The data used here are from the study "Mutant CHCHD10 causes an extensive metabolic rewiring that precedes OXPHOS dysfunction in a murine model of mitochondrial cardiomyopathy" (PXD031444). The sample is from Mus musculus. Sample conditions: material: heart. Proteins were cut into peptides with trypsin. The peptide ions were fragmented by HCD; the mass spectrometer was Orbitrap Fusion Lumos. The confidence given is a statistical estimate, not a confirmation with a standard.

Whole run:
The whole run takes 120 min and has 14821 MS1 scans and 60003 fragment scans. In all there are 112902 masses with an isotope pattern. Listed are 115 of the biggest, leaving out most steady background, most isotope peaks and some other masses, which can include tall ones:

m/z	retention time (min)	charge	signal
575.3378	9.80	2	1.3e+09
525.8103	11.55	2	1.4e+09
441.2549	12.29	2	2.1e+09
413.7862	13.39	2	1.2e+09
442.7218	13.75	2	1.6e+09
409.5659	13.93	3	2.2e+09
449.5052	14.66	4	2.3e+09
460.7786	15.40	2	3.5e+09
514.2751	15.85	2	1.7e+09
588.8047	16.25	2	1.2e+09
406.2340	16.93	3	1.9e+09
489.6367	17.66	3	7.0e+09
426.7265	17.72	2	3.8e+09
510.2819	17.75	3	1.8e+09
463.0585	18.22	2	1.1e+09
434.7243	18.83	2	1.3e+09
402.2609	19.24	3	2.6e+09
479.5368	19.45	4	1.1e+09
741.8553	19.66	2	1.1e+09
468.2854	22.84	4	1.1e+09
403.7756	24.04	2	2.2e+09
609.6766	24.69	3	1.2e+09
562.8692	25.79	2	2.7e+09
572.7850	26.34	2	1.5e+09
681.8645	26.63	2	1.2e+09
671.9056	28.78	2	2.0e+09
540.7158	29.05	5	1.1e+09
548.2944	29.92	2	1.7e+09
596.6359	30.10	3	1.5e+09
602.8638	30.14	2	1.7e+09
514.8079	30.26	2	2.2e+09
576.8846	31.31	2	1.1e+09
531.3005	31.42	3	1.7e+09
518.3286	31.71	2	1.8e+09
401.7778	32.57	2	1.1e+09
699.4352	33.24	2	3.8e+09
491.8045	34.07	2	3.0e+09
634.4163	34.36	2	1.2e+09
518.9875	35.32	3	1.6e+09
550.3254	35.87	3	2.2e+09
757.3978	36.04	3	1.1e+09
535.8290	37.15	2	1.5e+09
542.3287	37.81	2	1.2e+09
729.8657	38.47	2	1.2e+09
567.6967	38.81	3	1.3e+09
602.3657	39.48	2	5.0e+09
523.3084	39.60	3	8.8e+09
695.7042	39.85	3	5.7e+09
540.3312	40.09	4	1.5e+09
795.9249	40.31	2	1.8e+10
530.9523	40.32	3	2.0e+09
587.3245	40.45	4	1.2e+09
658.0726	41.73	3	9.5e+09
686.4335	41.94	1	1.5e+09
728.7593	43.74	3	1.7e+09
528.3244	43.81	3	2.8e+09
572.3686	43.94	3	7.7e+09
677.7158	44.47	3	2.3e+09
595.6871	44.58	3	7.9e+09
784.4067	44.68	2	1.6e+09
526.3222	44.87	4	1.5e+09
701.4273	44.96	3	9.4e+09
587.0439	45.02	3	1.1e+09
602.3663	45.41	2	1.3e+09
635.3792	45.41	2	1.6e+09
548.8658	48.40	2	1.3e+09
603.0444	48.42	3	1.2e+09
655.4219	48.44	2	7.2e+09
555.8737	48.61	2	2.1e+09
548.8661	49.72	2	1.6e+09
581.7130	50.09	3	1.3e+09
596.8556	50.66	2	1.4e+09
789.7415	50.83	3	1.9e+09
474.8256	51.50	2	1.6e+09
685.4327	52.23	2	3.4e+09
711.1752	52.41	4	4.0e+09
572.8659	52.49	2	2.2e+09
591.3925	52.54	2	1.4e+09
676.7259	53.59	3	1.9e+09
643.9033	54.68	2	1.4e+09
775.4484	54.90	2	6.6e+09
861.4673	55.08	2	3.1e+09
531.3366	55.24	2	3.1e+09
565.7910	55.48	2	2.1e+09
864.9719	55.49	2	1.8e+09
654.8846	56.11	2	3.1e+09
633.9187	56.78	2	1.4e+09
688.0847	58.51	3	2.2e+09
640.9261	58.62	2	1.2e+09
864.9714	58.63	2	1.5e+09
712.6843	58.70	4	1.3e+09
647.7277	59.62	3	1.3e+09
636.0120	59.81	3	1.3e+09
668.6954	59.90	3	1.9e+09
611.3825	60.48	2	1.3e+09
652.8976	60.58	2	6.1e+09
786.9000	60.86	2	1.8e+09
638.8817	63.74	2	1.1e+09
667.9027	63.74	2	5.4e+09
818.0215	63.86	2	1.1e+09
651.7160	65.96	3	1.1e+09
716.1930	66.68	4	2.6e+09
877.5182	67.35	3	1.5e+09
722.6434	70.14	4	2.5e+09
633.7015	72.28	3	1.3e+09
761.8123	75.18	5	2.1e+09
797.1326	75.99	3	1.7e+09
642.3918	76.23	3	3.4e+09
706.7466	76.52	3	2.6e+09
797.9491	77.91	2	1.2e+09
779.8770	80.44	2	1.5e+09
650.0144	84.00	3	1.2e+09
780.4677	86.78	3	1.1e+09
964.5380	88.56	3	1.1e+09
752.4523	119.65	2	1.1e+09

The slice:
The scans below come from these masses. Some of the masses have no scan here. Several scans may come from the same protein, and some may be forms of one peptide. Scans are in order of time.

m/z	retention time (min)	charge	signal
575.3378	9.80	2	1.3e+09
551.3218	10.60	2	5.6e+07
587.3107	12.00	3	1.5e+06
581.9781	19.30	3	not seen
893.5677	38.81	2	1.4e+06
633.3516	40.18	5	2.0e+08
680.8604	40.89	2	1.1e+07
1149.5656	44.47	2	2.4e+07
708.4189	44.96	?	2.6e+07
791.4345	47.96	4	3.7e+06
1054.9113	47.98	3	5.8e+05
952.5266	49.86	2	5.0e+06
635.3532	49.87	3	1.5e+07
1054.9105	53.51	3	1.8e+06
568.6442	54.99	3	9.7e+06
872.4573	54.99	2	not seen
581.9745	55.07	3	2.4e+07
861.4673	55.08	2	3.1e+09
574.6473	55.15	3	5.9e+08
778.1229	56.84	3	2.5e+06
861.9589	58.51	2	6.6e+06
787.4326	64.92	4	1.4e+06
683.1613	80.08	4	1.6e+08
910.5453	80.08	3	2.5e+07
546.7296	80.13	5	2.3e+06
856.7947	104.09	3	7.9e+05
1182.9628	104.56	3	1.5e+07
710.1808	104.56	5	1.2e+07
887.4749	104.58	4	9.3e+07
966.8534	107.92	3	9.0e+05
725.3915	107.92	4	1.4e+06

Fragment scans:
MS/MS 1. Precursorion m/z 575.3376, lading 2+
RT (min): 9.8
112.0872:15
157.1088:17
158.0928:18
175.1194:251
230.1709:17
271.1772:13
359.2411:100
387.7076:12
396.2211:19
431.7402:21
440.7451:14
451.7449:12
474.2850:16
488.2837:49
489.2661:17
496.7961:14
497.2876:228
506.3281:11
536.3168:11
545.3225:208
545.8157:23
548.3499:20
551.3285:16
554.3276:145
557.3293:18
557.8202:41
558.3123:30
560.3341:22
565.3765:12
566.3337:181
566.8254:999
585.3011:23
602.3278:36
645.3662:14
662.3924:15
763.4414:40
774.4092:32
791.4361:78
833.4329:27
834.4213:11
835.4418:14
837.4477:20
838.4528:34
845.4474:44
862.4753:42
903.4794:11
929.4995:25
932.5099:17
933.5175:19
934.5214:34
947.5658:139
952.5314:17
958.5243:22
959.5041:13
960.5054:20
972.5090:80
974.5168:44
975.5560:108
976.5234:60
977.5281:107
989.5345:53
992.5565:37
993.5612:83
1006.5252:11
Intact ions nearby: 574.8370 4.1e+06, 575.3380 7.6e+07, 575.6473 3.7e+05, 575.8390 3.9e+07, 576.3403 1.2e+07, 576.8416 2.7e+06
Shortlist:
#1 [TMTpro]-SRNEAIR, 0.50
#2 [TMTpro]-SRNEALR, 0.50
These differ only by I and L, which have the same mass.
Ions assigned, taking the likeliest candidate: 112.0872: imm. R-NH3; 157.1088: y1-H2O+; 158.0928: y1-NH3+; 175.1194: y1+; 271.1772: y2-NH3+; 359.2411: y3+; 387.7076: b4-NH3++; 396.2211: b4++; 431.7402: b5++; 488.2837: y4+; 548.3499: b2+; 566.3337: prec-H2O++; 566.8254: prec-NH3++; 585.3011: y5-NH3+; 602.3278: y5+; 645.3662: b3-NH3+; 662.3924: b3+; 763.4414: a4+; 774.4092: b4-NH3+; 791.4361: b4+; 845.4474: b5-NH3+; 862.4753: b5+; 947.5658: a6+; 958.5243: b6-NH3+; 975.5560: b6+

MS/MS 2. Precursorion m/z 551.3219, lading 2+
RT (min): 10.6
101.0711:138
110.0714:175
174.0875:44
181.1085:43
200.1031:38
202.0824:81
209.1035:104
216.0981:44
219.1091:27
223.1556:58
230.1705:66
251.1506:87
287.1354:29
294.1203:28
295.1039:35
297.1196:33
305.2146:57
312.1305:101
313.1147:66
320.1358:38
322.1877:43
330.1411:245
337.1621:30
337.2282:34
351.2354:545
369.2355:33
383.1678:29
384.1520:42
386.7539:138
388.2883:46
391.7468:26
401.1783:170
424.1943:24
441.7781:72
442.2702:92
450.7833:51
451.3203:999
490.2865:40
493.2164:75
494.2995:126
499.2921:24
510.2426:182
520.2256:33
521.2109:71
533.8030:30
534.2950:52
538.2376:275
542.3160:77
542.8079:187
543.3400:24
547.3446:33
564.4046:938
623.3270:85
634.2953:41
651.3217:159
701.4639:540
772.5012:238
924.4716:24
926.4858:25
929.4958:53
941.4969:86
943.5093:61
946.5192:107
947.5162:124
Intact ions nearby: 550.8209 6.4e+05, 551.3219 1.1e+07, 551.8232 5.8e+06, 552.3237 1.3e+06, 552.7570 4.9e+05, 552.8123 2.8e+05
Shortlist:
#1 NSQAHLK[TMTpro], 0.99
Ions assigned: 101.0711: imm. Q; 110.0714: imm. H; 174.0875: a2+; 181.1085: internal AH-CO; 200.1031: internal QA; 202.0824: b2+; 209.1035: internal AH; 216.0981: internal SQ; 223.1556: internal HL-CO; 251.1506: internal HL; 287.1354: internal SQA; 305.2146: tag ion; 312.1305: b3-H2O+; 313.1147: b3-NH3+; 322.1877: internal AHL; 330.1411: b3+; 337.1621: internal QAH; 383.1678: b4-H2O+; 384.1520: b4-NH3+; 386.7539: y4++; 401.1783: b4+; 424.1943: internal SQAH; 442.2702: y5-NH3++; 450.7833: y5++; 451.3203: y1+; 494.2995: y6++; 510.2426: a5+; 520.2256: b5-H2O+; 521.2109: b5-NH3+; 538.2376: b5+; 542.3160: prec-H2O++; 542.8079: prec-NH3++; 564.4046: y2+; 623.3270: a6+; 634.2953: b6-NH3+; 651.3217: b6+; 701.4639: y3+; 772.5012: y4+

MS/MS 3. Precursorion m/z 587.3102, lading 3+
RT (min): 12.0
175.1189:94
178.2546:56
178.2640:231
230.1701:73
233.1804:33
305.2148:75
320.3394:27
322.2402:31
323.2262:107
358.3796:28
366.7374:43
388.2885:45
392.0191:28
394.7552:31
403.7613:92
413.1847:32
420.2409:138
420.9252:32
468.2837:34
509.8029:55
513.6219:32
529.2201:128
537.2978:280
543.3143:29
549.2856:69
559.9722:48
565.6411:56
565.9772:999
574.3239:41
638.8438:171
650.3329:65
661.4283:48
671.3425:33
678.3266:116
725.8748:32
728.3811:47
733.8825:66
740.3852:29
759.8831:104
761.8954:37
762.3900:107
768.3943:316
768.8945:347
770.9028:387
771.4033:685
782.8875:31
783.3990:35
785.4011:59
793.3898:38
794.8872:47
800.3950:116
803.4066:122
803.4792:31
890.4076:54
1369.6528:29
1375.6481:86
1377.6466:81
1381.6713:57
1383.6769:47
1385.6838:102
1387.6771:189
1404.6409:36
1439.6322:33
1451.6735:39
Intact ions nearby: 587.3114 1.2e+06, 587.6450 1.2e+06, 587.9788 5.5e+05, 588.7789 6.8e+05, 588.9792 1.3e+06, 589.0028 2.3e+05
Shortlist:
#1 [TMTpro]-DEEM[Oxidation]EQAK[TMTpro]R, 0.90
Ions assigned: 175.1189: y1+; 305.2148: tag ion; 403.7613: y4++; 420.2409: b1+; 468.2837: y5++; 549.2856: b2+; 565.9772: prec-CH4SO+++; 650.3329: a3+; 661.4283: y3-NH3+; 678.3266: b3+; 890.4076: b5-CH4SO+

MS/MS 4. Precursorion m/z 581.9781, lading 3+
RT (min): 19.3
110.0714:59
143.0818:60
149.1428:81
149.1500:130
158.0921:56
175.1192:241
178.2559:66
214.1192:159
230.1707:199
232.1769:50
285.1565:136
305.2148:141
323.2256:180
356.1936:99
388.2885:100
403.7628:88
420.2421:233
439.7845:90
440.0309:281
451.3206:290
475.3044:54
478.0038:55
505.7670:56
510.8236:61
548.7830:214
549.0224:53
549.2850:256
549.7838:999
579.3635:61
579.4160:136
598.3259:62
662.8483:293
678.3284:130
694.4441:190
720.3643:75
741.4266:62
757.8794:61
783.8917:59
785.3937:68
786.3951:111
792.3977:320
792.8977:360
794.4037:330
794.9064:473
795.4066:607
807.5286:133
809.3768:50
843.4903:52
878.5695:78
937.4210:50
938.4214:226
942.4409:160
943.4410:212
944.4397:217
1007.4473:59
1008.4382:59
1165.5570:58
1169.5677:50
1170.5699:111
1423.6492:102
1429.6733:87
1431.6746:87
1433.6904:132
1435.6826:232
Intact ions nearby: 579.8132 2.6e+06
Relative to scan 3, the neutral mass is about 16.00 Da lighter. The peaks in common include that scan's b1+, b2+, b3+, y1+ and y4++.
Shortlist:
#1 [TMTpro]-DEEMEQAK[TMTpro]R, 0.99
Ions assigned: 158.0921: y1-NH3+; 175.1192: y1+; 305.2148: tag ion; 403.7628: y4++; 420.2421: b1+; 549.2850: b2+; 598.3259: y7++; 662.8483: y8++; 678.3284: b3+

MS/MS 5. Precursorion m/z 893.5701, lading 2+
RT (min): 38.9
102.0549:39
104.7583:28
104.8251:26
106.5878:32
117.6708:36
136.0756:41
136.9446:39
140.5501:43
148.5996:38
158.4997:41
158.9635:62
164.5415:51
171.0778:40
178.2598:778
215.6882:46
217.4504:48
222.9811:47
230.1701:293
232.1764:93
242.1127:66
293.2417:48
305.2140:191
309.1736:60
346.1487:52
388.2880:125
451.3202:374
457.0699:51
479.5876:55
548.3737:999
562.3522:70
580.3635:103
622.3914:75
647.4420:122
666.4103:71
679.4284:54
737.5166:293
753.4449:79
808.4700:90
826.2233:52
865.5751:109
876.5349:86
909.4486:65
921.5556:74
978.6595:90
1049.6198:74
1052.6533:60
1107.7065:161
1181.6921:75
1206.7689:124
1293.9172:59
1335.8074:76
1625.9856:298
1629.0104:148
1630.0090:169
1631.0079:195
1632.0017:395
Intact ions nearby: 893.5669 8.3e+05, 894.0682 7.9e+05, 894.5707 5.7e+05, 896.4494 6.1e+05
Shortlist:
#1 [TMTpro]-K[TMTpro]QLEVEK[TMTpro], 0.99
Ions assigned: 102.0549: imm. E; 305.2140: tag ion; 451.3202: y1+; 562.3522: y2-H2O+; 580.3635: y2+; 679.4284: y3+; 737.5166: b1+; 808.4700: y4+; 865.5751: b2+; 921.5556: y5+; 978.6595: b3+; 1049.6198: y6+; 1107.7065: b4+; 1206.7689: b5+; 1335.8074: b6+

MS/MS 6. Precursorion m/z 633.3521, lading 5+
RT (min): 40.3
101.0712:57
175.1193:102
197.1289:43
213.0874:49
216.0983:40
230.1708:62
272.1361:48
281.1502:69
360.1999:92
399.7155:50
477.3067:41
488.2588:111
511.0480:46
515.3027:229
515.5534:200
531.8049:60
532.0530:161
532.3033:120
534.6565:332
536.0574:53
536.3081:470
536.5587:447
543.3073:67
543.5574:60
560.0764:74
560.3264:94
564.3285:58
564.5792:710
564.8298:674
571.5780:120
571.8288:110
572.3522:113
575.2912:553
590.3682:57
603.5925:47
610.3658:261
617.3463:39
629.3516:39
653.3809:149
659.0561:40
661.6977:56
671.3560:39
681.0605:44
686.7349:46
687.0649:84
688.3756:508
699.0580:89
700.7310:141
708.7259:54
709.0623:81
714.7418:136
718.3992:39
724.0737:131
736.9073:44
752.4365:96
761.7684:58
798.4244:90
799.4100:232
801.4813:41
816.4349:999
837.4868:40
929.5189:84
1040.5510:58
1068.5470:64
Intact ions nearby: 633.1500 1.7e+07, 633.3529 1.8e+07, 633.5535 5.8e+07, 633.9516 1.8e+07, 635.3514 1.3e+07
Shortlist:
#1 [TMTpro]-K[TMTpro]K[TMTpro]MEGDLNEM[Oxidation]EIQLSQANR, 0.85
Ions assigned: 101.0712: imm. Q; 175.1193: y1+; 216.0983: internal SQ; 272.1361: y2-NH3+; 360.1999: y3+; 399.7155: y7-H2O++; 477.3067: b4+++; 488.2588: y4+; 534.6565: b6+++; 572.3522: b7+++; 575.2912: y5+; 610.3658: b8+++; 653.3809: b9+++; 688.3756: y6+; 798.4244: y7-H2O+; 799.4100: y7-NH3+; 801.4813: b6++; 816.4349: y7+; 929.5189: y8+; 1040.5510: y9-H2O+

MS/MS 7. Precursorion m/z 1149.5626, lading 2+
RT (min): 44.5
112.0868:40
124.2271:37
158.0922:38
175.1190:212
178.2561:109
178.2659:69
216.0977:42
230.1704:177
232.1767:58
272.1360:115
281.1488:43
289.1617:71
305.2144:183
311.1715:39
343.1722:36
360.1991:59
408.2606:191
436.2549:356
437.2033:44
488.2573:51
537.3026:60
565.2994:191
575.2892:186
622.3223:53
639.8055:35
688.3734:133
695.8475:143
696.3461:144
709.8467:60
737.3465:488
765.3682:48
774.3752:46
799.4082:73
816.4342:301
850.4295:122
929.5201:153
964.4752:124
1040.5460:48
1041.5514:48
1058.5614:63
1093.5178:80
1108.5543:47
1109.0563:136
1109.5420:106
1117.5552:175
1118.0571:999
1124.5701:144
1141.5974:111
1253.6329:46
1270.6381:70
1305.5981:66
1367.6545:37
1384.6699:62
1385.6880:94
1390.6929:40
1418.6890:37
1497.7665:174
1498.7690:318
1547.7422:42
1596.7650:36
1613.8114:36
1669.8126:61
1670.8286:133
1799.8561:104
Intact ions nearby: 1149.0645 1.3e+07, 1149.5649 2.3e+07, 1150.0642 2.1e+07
Relative to scan 6, the neutral mass is about 864.61 Da lighter. Shared peaks include scan 6's y1+, y3+, y4+, y5+, y6+, y7+ and y8+.
Shortlist:
#1 [TMTpro]-MEGDLNEM[Oxidation]EIQLSQANR, 0.99
Ions assigned: 112.0868: imm. R-NH3; 158.0922: y1-NH3+; 175.1190: y1+; 216.0977: internal SQ; 272.1360: y2-NH3+; 289.1617: y2+; 305.2144: tag ion; 343.1722: y3-NH3+; 360.1991: y3+; 408.2606: a1+; 436.2549: b1+; 488.2573: y4+; 537.3026: a2+; 565.2994: b2+; 575.2892: y5+; 622.3223: b3+; 688.3734: y6+; 737.3465: b4+; 799.4082: y7-NH3+; 816.4342: y7+; 850.4295: b5+; 929.5201: y8+; 964.4752: b6+; 1040.5460: y9-H2O+; 1041.5514: y9-H2O+ isotope; 1058.5614: y9+; 1093.5178: b7+; 1117.5552: prec-CH4SO++; 1141.5974: y10-CH4SO+; 1270.6381: y11-CH4SO+; 1305.5981: b9-CH4SO+; 1418.6890: b10-CH4SO+; 1497.7665: y13-CH4SO+; 1669.8126: y15-CH4SO+

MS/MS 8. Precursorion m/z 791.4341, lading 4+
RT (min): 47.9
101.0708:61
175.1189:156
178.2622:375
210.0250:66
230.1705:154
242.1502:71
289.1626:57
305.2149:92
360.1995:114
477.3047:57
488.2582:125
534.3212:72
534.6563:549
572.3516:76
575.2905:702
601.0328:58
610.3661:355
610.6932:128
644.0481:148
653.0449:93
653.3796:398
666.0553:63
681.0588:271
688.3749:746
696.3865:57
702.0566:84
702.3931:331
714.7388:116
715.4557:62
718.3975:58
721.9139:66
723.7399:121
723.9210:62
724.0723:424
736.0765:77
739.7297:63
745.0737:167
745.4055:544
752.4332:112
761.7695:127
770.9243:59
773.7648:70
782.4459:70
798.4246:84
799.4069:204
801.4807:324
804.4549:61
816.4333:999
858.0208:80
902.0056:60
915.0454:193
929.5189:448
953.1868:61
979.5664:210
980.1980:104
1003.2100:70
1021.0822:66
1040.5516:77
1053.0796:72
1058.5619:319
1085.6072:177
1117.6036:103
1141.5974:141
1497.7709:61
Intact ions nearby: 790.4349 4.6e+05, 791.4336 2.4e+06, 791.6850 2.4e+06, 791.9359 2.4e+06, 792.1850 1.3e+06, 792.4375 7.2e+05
The same neutral mass as scan 6, in a different charge state, but 8 min later. Shared peaks include scan 6's b9+++, y1+, y3+, y4+, y5+, y6+, y7+ and y8+.
Shortlist:
#1 [TMTpro]-K[TMTpro]K[TMTpro]MEGDLNEM[Oxidation]EIQLSQANR, 0.99
Ions assigned: 101.0708: imm. Q; 175.1189: y1+; 242.1502: internal IQ; 289.1626: y2+; 305.2149: tag ion; 360.1995: y3+; 477.3047: b4+++; 488.2582: y4+; 534.6563: b6+++; 572.3516: b7+++; 575.2905: y5+; 610.3661: b8+++; 653.3796: b9+++; 688.3749: y6+; 702.3931: b10+++; 715.4557: b4++; 745.4055: b11+++; 798.4246: y7-H2O+; 799.4069: y7-NH3+; 801.4807: b6++; 816.4333: y7+; 858.0208: b7++; 915.0454: b8++; 929.5189: y8+; 979.5664: b9++; 1040.5516: y9-H2O+; 1053.0796: b10++; 1058.5619: y9+; 1117.6036: b11++; 1141.5974: y10-CH4SO+; 1497.7709: y13-CH4SO+

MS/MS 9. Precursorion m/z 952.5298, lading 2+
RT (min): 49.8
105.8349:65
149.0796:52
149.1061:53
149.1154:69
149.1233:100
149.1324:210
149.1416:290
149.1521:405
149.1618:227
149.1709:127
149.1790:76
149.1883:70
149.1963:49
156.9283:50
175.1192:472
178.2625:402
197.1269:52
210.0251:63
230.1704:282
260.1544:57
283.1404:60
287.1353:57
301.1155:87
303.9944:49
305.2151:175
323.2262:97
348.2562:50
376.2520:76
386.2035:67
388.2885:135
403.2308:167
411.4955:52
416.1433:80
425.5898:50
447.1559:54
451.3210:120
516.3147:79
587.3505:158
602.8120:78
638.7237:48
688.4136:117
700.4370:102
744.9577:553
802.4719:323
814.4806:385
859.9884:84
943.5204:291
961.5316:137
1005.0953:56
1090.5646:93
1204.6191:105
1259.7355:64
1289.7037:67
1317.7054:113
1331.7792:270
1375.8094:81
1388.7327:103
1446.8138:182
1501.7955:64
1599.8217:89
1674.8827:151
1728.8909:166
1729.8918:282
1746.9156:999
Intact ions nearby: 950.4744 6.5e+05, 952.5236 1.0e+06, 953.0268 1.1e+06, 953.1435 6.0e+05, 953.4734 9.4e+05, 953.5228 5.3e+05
Shortlist:
#1 ANDDLK[TMTpro]ENIAIVER, 0.99
Ions assigned: 175.1192: y1+; 287.1353: y2-NH3+; 301.1155: b3+; 305.2151: tag ion; 386.2035: y3-NH3+; 403.2308: y3+; 416.1433: b4+; 516.3147: y4+; 587.3505: y5+; 602.8120: b8++; 688.4136: y9++; 700.4370: y6+; 744.9577: y10++; 802.4719: y11++; 814.4806: y7+; 859.9884: y12++; 943.5204: y8+; 961.5316: b6+; 1090.5646: b7+; 1204.6191: b8+; 1289.7037: a9+; 1317.7054: b9+; 1375.8094: y9+; 1388.7327: b10+; 1501.7955: b11+

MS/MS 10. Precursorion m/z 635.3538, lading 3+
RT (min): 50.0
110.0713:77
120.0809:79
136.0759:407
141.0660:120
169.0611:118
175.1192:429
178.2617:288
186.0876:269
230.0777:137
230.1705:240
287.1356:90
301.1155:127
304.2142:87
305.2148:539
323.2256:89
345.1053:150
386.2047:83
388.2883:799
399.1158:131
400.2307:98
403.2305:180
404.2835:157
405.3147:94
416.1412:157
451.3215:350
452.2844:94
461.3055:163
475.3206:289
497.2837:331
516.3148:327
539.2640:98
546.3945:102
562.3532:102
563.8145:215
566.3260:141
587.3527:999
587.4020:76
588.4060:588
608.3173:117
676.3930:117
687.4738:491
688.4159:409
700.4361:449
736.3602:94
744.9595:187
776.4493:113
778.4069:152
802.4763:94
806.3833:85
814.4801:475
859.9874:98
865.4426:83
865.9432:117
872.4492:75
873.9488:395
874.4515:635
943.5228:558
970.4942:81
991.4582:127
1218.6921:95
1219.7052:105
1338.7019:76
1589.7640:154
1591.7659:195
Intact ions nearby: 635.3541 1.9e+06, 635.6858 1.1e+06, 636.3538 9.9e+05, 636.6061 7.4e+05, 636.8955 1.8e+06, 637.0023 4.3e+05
Same neutral mass as scan 9, at another charge and at about the same time. Shared peaks include scan 9's y5+, y6+, y7+, y8+, y9++, y10++, y11++ and y12++.
Shortlist:
#1 ANDDLK[TMTpro]ENIAIVER, 0.99
Ions assigned: 169.0611: b2-NH3+; 175.1192: y1+; 186.0876: b2+; 287.1356: y2-NH3+; 301.1155: b3+; 305.2148: tag ion; 345.1053: internal NDD; 386.2047: y3-NH3+; 399.1158: b4-NH3+; 403.2305: y3+; 416.1412: b4+; 516.3148: y4+; 587.3527: y5+; 676.3930: internal K[TMTpro]EN; 688.4159: y9++; 700.4361: y6+; 744.9595: y10++; 776.4493: internal DDLK[TMTpro]; 802.4763: y11++; 814.4801: y7+; 859.9874: y12++; 943.5228: y8+

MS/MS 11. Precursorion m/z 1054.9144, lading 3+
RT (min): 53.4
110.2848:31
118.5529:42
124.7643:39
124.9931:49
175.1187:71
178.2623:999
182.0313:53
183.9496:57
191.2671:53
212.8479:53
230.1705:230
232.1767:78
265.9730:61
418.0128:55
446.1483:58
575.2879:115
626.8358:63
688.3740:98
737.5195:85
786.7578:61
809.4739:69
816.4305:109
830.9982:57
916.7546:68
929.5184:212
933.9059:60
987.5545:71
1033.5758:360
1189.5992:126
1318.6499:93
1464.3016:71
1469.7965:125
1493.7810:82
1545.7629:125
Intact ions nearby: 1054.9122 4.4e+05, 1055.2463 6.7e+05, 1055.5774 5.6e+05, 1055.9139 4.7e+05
Same neutral mass as scan 6, at another charge, but 13 min later. A modification may sit on another residue here, which would move the fragments between the two sites. The peaks in common include that scan's y1+, y5+, y6+, y7+ and y8+.
Shortlist:
#1 [TMTpro]-K[TMTpro]K[TMTpro]M[Oxidation]EGDLNEMEIQLSQANR, 0.99
Ions assigned: 175.1187: y1+; 575.2879: y5+; 688.3740: y6+; 737.5195: b1+; 809.4739: b6++; 816.4305: y7+; 929.5184: y8+; 987.5545: b9++; 1033.5758: prec-CH4SO+++; 1189.5992: y10+; 1318.6499: y11+; 1545.7629: y13+

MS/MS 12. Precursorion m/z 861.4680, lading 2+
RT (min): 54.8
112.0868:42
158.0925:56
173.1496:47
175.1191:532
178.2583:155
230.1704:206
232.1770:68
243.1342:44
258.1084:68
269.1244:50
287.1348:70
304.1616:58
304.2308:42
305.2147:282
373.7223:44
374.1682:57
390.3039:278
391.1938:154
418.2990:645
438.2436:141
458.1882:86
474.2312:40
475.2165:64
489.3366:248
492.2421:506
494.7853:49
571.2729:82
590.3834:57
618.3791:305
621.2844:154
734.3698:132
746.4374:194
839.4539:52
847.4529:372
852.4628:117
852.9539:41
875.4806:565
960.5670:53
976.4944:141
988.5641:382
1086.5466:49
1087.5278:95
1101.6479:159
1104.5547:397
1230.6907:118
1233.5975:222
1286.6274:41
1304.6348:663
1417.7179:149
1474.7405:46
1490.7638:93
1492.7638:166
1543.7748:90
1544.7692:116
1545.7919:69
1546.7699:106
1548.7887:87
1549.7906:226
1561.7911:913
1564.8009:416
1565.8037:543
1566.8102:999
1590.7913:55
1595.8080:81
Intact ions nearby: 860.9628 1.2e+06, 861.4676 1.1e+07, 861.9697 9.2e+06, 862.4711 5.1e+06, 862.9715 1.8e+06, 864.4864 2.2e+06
Shortlist:
#1 [TMTpro]-LAEQELIETSER, 0.99
Ions assigned: 112.0868: imm. R-NH3; 158.0925: y1-NH3+; 175.1191: y1+; 243.1342: internal EL; 258.1084: internal EQ; 287.1348: y2-NH3+; 304.1616: y2+; 305.2147: tag ion; 374.1682: y3-NH3+; 390.3039: a1+; 391.1938: y3+; 418.2990: b1+; 458.1882: internal AEQE; 474.2312: y4-H2O+; 475.2165: y4-NH3+; 489.3366: b2+; 492.2421: y4+; 590.3834: a3+; 618.3791: b3+; 621.2844: y5+; 734.3698: y6+; 746.4374: b4+; 847.4529: y7+; 852.4628: prec-H2O++; 852.9539: prec-NH3++; 875.4806: b5+; 960.5670: a6+; 976.4944: y8+; 988.5641: b6+; 1086.5466: y9-H2O+; 1087.5278: y9-NH3+; 1101.6479: b7+; 1104.5547: y9+; 1230.6907: b8+; 1233.5975: y10+; 1286.6274: y11-H2O+; 1304.6348: y11+

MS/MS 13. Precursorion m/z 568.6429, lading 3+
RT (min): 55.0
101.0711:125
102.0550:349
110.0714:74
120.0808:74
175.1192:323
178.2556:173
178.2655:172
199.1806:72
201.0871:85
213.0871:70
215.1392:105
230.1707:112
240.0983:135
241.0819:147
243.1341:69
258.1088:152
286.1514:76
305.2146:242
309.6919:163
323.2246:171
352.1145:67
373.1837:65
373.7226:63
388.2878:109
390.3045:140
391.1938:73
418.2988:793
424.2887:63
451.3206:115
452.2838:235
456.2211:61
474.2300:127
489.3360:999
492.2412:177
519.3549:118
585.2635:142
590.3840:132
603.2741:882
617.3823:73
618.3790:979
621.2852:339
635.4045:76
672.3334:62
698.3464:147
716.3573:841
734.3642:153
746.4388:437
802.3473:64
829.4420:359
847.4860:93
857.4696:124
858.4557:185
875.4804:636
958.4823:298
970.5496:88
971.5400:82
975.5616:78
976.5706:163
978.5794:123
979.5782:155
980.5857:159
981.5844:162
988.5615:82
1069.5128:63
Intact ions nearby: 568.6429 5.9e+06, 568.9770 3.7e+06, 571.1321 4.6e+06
Shortlist:
#1 [TMTpro]-LAEQELIET[Dehydrated]SER, 0.35
#2 [TMTpro]-LAEQELIETSE[Dehydrated]R, 0.30
#3 [TMTpro]-LAEQELIE[Dehydrated]TSER, 0.15
#4 [TMTpro]-LAEQELIETS[Dehydrated]ER, 0.10
The doubt is over which residue is modified.
Ions assigned, taking the likeliest candidate: 101.0711: imm. Q; 102.0550: imm. E; 175.1192: y1+; 201.0871: internal AE; 213.0871: internal ET[Dehydrated]; 215.1392: internal EL-CO; 240.0983: internal EQ-H2O; 243.1341: internal EL; 258.1088: internal EQ; 286.1514: y2-H2O+; 305.2146: tag ion; 373.1837: y3-H2O+; 390.3045: a1+; 391.1938: y3+; 418.2988: b1+; 456.2211: y4-H2O+; 474.2300: y4+; 489.3360: b2+; 585.2635: y5-H2O+; 590.3840: a3+; 603.2741: y5+; 618.3790: b3+; 698.3464: y6-H2O+; 716.3573: y6+; 746.4388: b4+; 829.4420: y7+; 847.4860: a5+; 857.4696: b5-H2O+; 858.4557: b5-NH3+; 875.4804: b5+; 958.4823: y8+; 970.5496: b6-H2O+; 971.5400: b6-NH3+; 988.5615: b6+; 1069.5128: y9-NH3+

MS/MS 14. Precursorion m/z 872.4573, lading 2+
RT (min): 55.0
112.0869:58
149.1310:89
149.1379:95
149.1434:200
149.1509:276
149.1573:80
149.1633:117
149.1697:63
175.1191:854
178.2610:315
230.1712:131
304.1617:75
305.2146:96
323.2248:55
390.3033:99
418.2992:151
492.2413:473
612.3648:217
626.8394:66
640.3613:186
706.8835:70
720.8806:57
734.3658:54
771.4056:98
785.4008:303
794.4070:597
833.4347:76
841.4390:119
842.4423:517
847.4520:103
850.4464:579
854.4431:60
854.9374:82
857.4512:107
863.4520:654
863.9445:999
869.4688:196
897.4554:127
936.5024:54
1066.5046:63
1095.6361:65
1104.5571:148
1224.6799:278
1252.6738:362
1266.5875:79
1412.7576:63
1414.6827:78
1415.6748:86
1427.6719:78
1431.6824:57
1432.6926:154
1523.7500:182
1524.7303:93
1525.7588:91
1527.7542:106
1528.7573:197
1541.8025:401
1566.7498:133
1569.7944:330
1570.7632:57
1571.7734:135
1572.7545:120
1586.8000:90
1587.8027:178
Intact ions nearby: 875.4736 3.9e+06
Relative to scan 12, the neutral mass is about 21.98 Da heavier. The peaks in common include scan 12's b1+, y1+, y2+, y4+, y6+, y7+ and y9+. Shifted by that mass: that scan's b3+ to 640.3613, b5+ to 897.4554, b8+ to 1252.6738.
Shortlist:
#1 [TMTpro]-LAEQELIETSER plus a sodium ion in place of a proton (+21.982 Da), site not determined, 0.90
Ions assigned: 112.0869: imm. R-NH3; 175.1191: y1+; 304.1617: y2+; 305.2146: tag ion; 390.3033: a1+; 418.2992: b1+; 492.2413: y4+; 612.3648: a3+; 640.3613: b3+; 734.3658: y6+; 847.4520: y7+; 863.4520: prec-H2O++; 863.9445: prec-NH3++; 869.4688: a5+; 897.4554: b5+; 1104.5571: y9+; 1224.6799: a8+; 1252.6738: b8+; 1541.8025: a11+; 1569.7944: b11+

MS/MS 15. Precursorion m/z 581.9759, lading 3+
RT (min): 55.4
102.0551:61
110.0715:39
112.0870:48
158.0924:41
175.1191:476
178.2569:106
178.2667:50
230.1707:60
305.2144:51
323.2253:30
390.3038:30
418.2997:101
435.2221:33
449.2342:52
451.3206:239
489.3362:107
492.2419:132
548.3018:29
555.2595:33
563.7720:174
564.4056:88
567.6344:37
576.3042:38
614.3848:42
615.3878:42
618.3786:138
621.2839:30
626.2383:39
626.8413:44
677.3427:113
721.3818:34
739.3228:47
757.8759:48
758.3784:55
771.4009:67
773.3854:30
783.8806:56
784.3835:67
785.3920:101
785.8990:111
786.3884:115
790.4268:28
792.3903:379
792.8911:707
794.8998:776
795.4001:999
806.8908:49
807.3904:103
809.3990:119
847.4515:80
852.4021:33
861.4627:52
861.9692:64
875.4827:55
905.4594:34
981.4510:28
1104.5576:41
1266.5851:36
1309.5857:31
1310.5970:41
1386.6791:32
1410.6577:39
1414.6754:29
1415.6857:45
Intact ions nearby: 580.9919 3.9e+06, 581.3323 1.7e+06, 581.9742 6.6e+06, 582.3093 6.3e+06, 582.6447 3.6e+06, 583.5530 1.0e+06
Same neutral mass as scan 14, in a different charge state and at about the same time. A modification may sit on another residue here, which would move the fragments between the two sites. Recurring here: scan 14's b1+, y1+, y4+ and y7+.
Shortlist:
#1 [TMTpro]-LAEQELIETSER with a sodium ion in place of a proton (+21.982 Da) (unlocalised), 0.90
Ions assigned: 102.0551: imm. E; 112.0870: imm. R-NH3; 158.0924: y1-NH3+; 175.1191: y1+; 305.2144: tag ion; 390.3038: a1+; 418.2997: b1+; 489.3362: b2+; 492.2419: y4+; 555.2595: y9-NH3++; 563.7720: y9++; 576.3042: prec-NH3+++; 618.3786: b3+; 621.2839: y5+; 847.4515: y7+; 981.4510: y8-NH3+; 1309.5857: y11-NH3+; 1310.5970: y11-NH3+ isotope

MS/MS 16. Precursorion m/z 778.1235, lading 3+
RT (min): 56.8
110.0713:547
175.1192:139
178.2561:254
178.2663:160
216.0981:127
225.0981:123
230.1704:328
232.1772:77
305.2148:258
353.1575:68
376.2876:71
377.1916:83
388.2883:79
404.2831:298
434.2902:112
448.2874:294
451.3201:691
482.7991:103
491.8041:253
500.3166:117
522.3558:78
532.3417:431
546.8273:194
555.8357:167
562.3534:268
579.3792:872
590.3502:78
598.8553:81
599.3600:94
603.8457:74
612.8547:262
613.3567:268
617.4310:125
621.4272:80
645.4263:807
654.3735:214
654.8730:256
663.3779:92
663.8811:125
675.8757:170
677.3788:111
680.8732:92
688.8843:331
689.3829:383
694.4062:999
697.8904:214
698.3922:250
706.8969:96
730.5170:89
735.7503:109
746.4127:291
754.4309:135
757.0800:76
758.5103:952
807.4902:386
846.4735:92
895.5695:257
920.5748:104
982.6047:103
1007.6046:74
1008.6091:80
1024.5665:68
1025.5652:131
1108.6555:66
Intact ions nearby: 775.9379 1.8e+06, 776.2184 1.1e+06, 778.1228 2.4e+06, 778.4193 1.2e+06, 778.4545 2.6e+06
Shortlist:
#1 [TMTpro]-VQLLHSQNTSLIN[Deamidated]QK[TMTpro], 0.99
Ions assigned: 110.0713: imm. H; 216.0981: internal SQ; 225.0981: internal HS; 305.2148: tag ion; 353.1575: internal HSQ; 376.2876: a1+; 404.2831: b1+; 434.2902: y1-NH3+; 448.2874: b5++; 451.3201: y1+; 482.7991: b6-H2O++; 491.8041: b6++; 532.3417: b2+; 546.8273: b7-H2O++; 555.8357: b7++; 562.3534: y2-NH3+; 579.3792: y2+; 603.8457: b8-H2O++; 612.8547: b8++; 613.3567: b8++ isotope; 617.4310: a3+; 645.4263: b3+; 654.3735: b9-H2O++; 654.8730: b9-H2O++ isotope; 663.3779: b9++; 663.8811: b9++ isotope; 675.8757: y9++; 677.3788: y3-NH3+; 694.4062: y3+; 697.8904: b10-H2O++; 698.3922: b10-H2O++ isotope; 706.8969: b10++; 730.5170: a4+; 754.4309: b11-H2O++; 758.5103: b4+; 807.4902: y4+; 895.5695: b5+; 920.5748: y5+; 982.6047: b6+; 1007.6046: y6+; 1008.6091: y6+ isotope; 1108.6555: y7+

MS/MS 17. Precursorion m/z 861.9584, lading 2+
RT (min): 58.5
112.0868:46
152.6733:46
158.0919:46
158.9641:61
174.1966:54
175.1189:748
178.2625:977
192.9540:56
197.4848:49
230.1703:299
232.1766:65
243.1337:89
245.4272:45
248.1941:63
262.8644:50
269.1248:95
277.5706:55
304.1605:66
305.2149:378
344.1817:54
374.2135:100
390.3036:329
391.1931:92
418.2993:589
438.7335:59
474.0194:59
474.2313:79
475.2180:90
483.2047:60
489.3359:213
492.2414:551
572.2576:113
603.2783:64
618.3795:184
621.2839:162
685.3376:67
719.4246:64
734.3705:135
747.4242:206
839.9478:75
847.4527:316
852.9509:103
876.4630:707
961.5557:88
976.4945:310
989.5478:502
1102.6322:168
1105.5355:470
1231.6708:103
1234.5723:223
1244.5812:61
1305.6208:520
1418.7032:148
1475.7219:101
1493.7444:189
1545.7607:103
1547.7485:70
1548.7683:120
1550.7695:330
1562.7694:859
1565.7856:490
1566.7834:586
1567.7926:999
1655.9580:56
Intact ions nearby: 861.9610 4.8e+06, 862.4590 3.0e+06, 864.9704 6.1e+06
Against scan 12, this peptide measures about 0.98 Da heavier. Recurring here: scan 12's y1+, y2+, y3+, y4+, y5+, y6+, y7+ and y8+. Shifted by that mass: scan 12's b4+ to 747.4242, b5+ to 876.4630, b6+ to 989.5478, b7+ to 1102.6322, b8+ to 1231.6708.
Shortlist:
#1 [TMTpro]-LAEQ[Deamidated]ELIETSER, 0.99
Ions assigned: 112.0868: imm. R-NH3; 158.0919: y1-NH3+; 175.1189: y1+; 243.1337: internal EL; 304.1605: y2+; 305.2149: tag ion; 344.1817: internal IET; 390.3036: a1+; 391.1931: y3+; 418.2993: b1+; 474.2313: y4-H2O+; 475.2180: y4-NH3+; 489.3359: b2+; 492.2414: y4+; 603.2783: y5-H2O+; 618.3795: b3+; 621.2839: y5+; 719.4246: a4+; 734.3705: y6+; 747.4242: b4+; 847.4527: y7+; 852.9509: prec-H2O++; 876.4630: b5+; 961.5557: a6+; 976.4945: y8+; 989.5478: b6+; 1102.6322: b7+; 1105.5355: y9+; 1231.6708: b8+; 1234.5723: y10+; 1305.6208: y11+

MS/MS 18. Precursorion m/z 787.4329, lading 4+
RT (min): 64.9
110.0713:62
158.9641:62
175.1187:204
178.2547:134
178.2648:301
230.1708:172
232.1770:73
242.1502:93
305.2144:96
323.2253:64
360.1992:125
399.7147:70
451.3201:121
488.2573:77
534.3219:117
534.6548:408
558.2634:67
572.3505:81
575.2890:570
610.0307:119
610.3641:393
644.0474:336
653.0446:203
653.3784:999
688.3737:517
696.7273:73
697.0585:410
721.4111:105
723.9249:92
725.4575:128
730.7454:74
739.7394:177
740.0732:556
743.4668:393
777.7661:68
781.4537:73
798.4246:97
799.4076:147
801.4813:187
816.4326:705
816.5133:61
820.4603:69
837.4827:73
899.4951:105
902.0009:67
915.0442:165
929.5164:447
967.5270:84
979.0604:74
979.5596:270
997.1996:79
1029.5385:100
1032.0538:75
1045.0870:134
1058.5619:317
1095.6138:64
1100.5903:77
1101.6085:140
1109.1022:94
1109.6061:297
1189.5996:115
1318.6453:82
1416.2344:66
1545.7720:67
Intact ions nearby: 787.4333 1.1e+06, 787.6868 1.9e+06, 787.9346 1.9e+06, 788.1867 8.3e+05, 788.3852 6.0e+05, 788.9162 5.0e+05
Compared with scan 8, this peptide measures about 16.00 Da lighter. Shared peaks include that scan's y1+, y3+, y4+, y5+, y6+, y7+, y8+ and y9+. Moved by the same mass, divided by the ion's charge: that scan's b10++ to 1045.0870, b10+++ to 697.0585, b11++ to 1109.6061, b11+++ to 740.0732.
Shortlist:
#1 [TMTpro]-K[TMTpro]K[TMTpro]MEGDLNEMEIQLSQANR, 0.99
Ions assigned: 175.1187: y1+; 242.1502: internal IQ; 305.2144: tag ion; 360.1992: y3+; 399.7147: y7-H2O++; 488.2573: y4+; 534.6548: b6+++; 558.2634: y5-NH3+; 572.3505: b7+++; 575.2890: y5+; 610.3641: b8+++; 653.3784: b9+++; 688.3737: y6+; 697.0585: b10+++; 740.0732: b11+++; 777.7661: b12+++; 798.4246: y7-H2O+; 799.4076: y7-NH3+; 801.4813: b6++; 816.4326: y7+; 820.4603: b13+++; 915.0442: b8++; 929.5164: y8+; 979.5596: b9++; 1045.0870: b10++; 1058.5619: y9+; 1100.5903: b11-H2O++; 1109.6061: b11++; 1189.5996: y10+; 1318.6453: y11+; 1545.7720: y13+

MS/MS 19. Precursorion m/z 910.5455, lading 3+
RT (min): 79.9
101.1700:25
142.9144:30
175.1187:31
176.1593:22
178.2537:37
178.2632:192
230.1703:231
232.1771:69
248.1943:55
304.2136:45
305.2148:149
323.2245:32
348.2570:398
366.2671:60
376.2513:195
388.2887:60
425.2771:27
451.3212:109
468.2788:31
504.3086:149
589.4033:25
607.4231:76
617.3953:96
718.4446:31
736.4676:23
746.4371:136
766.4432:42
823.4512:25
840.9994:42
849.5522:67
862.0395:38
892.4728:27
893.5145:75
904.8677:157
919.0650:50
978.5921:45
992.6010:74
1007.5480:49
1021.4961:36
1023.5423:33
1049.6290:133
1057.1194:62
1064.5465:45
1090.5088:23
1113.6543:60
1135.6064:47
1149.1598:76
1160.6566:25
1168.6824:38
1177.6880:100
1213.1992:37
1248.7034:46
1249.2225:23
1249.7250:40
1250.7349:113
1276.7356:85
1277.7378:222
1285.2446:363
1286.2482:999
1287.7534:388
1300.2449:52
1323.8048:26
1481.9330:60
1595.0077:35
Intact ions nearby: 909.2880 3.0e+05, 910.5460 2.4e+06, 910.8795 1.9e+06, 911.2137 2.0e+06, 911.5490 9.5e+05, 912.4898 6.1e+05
Shortlist:
#1 [TMTpro]-AQLEFNQIK[TMTpro]AEIERK[TMTpro], 0.99
Ions assigned: 304.2136: y2++; 305.2148: tag ion; 348.2570: a1+; 376.2513: b1+; 425.2771: y4++; 451.3212: y1+; 504.3086: b2+; 589.4033: a3+; 607.4231: y2+; 617.3953: b3+; 718.4446: y3-H2O+; 736.4676: y3+; 746.4371: b4+; 840.9994: b9++; 849.5522: y4+; 862.0395: y9++; 893.5145: b5+; 904.8677: prec-NH3+++; 919.0650: y10++; 978.5921: y5+; 992.6010: y11++; 1007.5480: b6+; 1049.6290: y6+; 1057.1194: y12++; 1113.6543: y13++; 1135.6064: b7+; 1168.6824: y14-H2O++; 1177.6880: y14++; 1248.7034: b8+; 1481.9330: y7+; 1595.0077: y8+

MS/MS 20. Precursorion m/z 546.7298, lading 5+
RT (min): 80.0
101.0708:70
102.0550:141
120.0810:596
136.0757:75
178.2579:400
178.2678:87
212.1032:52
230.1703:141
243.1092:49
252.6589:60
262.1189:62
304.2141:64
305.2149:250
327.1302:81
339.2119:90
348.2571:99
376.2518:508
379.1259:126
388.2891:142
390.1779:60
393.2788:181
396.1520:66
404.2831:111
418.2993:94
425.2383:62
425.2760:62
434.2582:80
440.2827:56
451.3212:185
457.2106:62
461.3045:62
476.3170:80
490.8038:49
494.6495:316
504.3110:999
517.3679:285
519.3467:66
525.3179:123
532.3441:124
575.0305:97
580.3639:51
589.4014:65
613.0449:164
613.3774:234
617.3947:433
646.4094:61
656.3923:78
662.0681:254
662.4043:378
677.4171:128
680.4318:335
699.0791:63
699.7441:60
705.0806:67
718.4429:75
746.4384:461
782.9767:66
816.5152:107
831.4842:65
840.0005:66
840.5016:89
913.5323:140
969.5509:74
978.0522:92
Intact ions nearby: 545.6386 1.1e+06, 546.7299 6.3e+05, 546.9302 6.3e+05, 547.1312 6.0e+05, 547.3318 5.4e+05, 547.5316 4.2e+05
Same neutral mass as scan 19, in a different charge state and at about the same time. Shared peaks include scan 19's b1+, b2+, b3+, b4+, y1+, y2++ and y4++.
Shortlist:
#1 [TMTpro]-AQLEFNQIK[TMTpro]AEIERK[TMTpro], 0.99
Ions assigned: 101.0708: imm. Q; 102.0550: imm. E; 120.0810: imm. F; 243.1092: internal NQ; 262.1189: internal FN; 304.2141: y2++; 305.2149: tag ion; 348.2571: a1+; 376.2518: b1+; 390.1779: internal FNQ; 425.2760: y4++; 451.3212: y1+; 476.3170: a2+; 494.6495: y7+++; 504.3110: b2+; 525.3179: y6++; 532.3441: y8+++; 575.0305: y9+++; 589.4014: a3+; 613.0449: y10+++; 613.3774: y10+++ isotope; 617.3947: b3+; 662.0681: y11+++; 662.4043: y11+++ isotope; 705.0806: y12+++; 718.4429: a4+; 746.4384: b4+

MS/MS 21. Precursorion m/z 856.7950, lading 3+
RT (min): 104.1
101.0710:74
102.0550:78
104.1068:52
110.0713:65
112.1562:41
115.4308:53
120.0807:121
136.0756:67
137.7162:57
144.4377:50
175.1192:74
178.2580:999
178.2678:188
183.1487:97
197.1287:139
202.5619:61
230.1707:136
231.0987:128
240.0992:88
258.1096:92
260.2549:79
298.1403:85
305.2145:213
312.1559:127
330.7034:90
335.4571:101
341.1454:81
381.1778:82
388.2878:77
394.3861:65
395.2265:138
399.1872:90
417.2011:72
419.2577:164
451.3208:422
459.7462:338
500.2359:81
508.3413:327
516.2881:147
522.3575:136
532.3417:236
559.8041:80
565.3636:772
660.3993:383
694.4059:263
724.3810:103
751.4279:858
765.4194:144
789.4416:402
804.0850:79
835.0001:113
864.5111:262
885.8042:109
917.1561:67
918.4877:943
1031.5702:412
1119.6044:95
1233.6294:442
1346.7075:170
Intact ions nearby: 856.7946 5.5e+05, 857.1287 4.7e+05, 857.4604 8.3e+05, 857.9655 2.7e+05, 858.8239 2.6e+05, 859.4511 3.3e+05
Shortlist:
#1 [TMTpro]-NLQEEISDLTEQLGEGGK[TMTpro], 0.99
Ions assigned: 101.0710: imm. Q; 102.0550: imm. E; 231.0987: internal TE; 240.0992: internal QE-H2O; 258.1096: internal QE; 305.2145: tag ion; 417.2011: internal SDLT; 419.2577: b1+; 451.3208: y1+; 500.2359: internal LQEE; 508.3413: y2+; 532.3417: b2+; 565.3636: y3+; 660.3993: b3+; 694.4059: y4+; 751.4279: y5+; 789.4416: b4+; 864.5111: y6+; 918.4877: b5+; 1031.5702: b6+; 1233.6294: b8+; 1346.7075: b9+

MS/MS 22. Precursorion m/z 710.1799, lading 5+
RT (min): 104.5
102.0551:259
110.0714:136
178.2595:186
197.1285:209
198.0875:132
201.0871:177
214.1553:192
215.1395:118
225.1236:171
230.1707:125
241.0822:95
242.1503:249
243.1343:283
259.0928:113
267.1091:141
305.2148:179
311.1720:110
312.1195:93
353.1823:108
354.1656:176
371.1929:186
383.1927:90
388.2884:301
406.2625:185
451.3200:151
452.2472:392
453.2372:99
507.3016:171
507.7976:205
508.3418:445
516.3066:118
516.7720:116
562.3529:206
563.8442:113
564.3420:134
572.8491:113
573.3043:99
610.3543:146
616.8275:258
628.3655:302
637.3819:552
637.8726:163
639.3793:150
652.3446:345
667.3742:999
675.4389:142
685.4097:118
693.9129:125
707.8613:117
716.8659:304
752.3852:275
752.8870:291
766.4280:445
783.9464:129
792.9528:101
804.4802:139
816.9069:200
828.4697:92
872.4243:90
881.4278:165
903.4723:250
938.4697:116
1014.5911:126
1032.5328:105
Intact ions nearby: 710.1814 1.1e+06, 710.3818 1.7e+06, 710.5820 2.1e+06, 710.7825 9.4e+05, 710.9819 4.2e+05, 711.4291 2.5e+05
Shortlist:
#1 QLEVEK[TMTpro]LELQSALEEAEASLEHEEGK[TMTpro], 0.99
Ions assigned: 102.0551: imm. E; 110.0714: imm. H; 201.0871: internal EA; 214.1553: a2+; 215.1395: internal LE-CO; 225.1236: b2-NH3+; 241.0822: internal EE-H2O; 242.1503: b2+; 243.1343: internal LE; 259.0928: internal EE; 267.1091: internal EH; 305.2148: tag ion; 353.1823: b3-H2O+; 354.1656: b3-NH3+; 371.1929: b3+; 451.3200: y1+; 452.2472: y5++; 453.2372: b4-NH3+; 507.3016: b6-H2O++; 507.7976: b6-NH3++; 508.3418: y2+; 516.3066: b6++; 516.7720: y6++; 562.3529: internal EK[TMTpro]; 563.8442: b7-H2O++; 564.3420: b7-H2O++ isotope; 572.8491: b7++; 616.8275: y8++; 628.3655: b8-H2O++; 637.3819: y3+; 652.3446: y9++; 675.4389: internal EK[TMTpro]L; 693.9129: b9++; 707.8613: y10-H2O++; 716.8659: y10++; 752.3852: y11++; 752.8870: y11++ isotope; 766.4280: y4+; 804.4802: internal EK[TMTpro]LE; 816.9069: y12++; 828.4697: b12-NH3++; 872.4243: y13-H2O++; 881.4278: y13++; 1032.5328: y6+

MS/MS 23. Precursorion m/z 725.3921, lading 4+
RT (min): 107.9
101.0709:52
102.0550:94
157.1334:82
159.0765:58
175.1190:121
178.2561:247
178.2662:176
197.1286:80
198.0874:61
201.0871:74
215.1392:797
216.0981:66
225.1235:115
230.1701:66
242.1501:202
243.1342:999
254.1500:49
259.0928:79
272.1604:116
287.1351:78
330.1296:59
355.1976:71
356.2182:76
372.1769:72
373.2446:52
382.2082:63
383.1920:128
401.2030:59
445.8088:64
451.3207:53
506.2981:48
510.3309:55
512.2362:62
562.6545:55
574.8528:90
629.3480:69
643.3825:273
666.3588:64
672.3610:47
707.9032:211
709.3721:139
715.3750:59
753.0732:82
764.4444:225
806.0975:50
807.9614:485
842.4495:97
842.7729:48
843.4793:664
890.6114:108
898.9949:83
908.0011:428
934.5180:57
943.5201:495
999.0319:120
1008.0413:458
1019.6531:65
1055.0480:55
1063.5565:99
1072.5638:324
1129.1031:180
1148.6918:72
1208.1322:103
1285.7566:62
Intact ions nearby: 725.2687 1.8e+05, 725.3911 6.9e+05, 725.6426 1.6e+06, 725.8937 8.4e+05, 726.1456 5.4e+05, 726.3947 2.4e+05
Shortlist:
#1 LELQSALEEAEASLEHEEGK[TMTpro]ILR, 0.99
Ions assigned: 101.0709: imm. Q; 102.0550: imm. E; 159.0765: internal SA; 175.1190: y1+; 198.0874: internal QS-H2O; 201.0871: internal EA; 215.1392: a2+; 216.0981: internal QS; 225.1235: b2-H2O+; 242.1501: internal LQ; 243.1342: b2+; 254.1500: internal SAL-H2O; 259.0928: internal EE; 272.1604: internal SAL; 287.1351: internal QSA; 330.1296: internal EEA; 356.2182: b3+; 372.1769: internal LEE; 401.2030: internal SALE; 445.8088: y5++; 510.3309: y6++; 562.6545: y12+++; 574.8528: y7++; 629.3480: y14+++; 643.3825: y8++; 672.3610: y15+++; 707.9032: y9++; 715.3750: y16+++; 753.0732: y17+++; 764.4444: y10++; 807.9614: y11++; 843.4793: y12++; 890.6114: y5+; 898.9949: y13-H2O++; 908.0011: y13++; 934.5180: y14-H2O++; 943.5201: y14++; 999.0319: y15-H2O++; 1008.0413: y15++; 1019.6531: y6+; 1063.5565: y16-H2O++; 1072.5638: y16++; 1129.1031: y17++; 1148.6918: y7+; 1208.1322: y19++; 1285.7566: y8+

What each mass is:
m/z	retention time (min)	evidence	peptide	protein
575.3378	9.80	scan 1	[TMTpro]-SRNEAIR (I or L uncertain)	Myh6 (or a close relative)
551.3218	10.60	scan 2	NSQAHLK[TMTpro]	Myh6
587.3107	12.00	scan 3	[TMTpro]-DEEM[Oxidation]EQAK[TMTpro]R	Myh6 (or a close relative)
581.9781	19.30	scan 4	[TMTpro]-DEEMEQAK[TMTpro]R	Myh6 (or a close relative)
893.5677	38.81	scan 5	[TMTpro]-K[TMTpro]QLEVEK[TMTpro]	Myh6
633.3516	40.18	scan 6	[TMTpro]-K[TMTpro]K[TMTpro]MEGDLNEM[Oxidation]EIQLSQANR	Myh6
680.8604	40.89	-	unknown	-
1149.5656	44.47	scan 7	[TMTpro]-MEGDLNEM[Oxidation]EIQLSQANR	Myh6
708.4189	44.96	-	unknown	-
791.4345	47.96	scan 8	[TMTpro]-K[TMTpro]K[TMTpro]MEGDLNEM[Oxidation]EIQLSQANR	Myh6
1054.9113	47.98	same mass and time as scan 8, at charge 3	[TMTpro]-K[TMTpro]K[TMTpro]MEGDLNEM[Oxidation]EIQLSQANR	Myh6
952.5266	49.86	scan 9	ANDDLK[TMTpro]ENIAIVER	Myh6 (or a close relative)
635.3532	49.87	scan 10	ANDDLK[TMTpro]ENIAIVER	Myh6 (or a close relative)
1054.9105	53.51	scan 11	[TMTpro]-K[TMTpro]K[TMTpro]M[Oxidation]EGDLNEMEIQLSQANR	Myh6
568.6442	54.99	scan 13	[TMTpro]-LAEQELIET[Dehydrated]SER (site uncertain)	Myh6 (or a close relative)
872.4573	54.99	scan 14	[TMTpro]-LAEQELIETSER, carrying a sodium ion in place of a proton (+21.982 Da) at an undetermined site	Myh6 (or a close relative)
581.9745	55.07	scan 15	[TMTpro]-LAEQELIETSER with a sodium ion in place of a proton (+21.982 Da); the site is not settled	Myh6 (or a close relative)
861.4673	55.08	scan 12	[TMTpro]-LAEQELIETSER	Myh6 (or a close relative)
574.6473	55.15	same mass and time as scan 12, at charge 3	[TMTpro]-LAEQELIETSER	Myh6 (or a close relative)
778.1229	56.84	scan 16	[TMTpro]-VQLLHSQNTSLIN[Deamidated]QK[TMTpro]	Myh6 (or a close relative)
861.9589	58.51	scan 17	[TMTpro]-LAEQ[Deamidated]ELIETSER	Myh6 (or a close relative)
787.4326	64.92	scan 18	[TMTpro]-K[TMTpro]K[TMTpro]MEGDLNEMEIQLSQANR	Myh6
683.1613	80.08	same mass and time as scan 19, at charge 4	[TMTpro]-AQLEFNQIK[TMTpro]AEIERK[TMTpro]	Myh6 (or a close relative)
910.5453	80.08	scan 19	[TMTpro]-AQLEFNQIK[TMTpro]AEIERK[TMTpro]	Myh6 (or a close relative)
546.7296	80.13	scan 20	[TMTpro]-AQLEFNQIK[TMTpro]AEIERK[TMTpro]	Myh6 (or a close relative)
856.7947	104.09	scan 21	[TMTpro]-NLQEEISDLTEQLGEGGK[TMTpro]	Myh6
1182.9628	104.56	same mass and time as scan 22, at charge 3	QLEVEK[TMTpro]LELQSALEEAEASLEHEEGK[TMTpro]	Myh6
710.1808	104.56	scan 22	QLEVEK[TMTpro]LELQSALEEAEASLEHEEGK[TMTpro]	Myh6
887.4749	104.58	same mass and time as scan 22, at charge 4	QLEVEK[TMTpro]LELQSALEEAEASLEHEEGK[TMTpro]	Myh6
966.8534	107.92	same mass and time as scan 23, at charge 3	LELQSALEEAEASLEHEEGK[TMTpro]ILR	Myh6 (or a close relative)
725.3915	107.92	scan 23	LELQSALEEAEASLEHEEGK[TMTpro]ILR	Myh6 (or a close relative)

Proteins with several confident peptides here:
- Scans 1, 2, 3, 4, 5, 6, 7, 8, 9, 10, 11, 12, 13, 14, 15, 16, 17, 18, 19, 20, 21, 22 and 23: 13 peptides of Myosin-6 (Myh6, Q02566). These scans cover residues 1506-1523, 1533-1577, 1582-1590, 1609-1615, 1618-1636, 1647-1653, 1665-1678 and 1703-1729 of its 1938 residues. 7 of the peptides could also come from a close relative.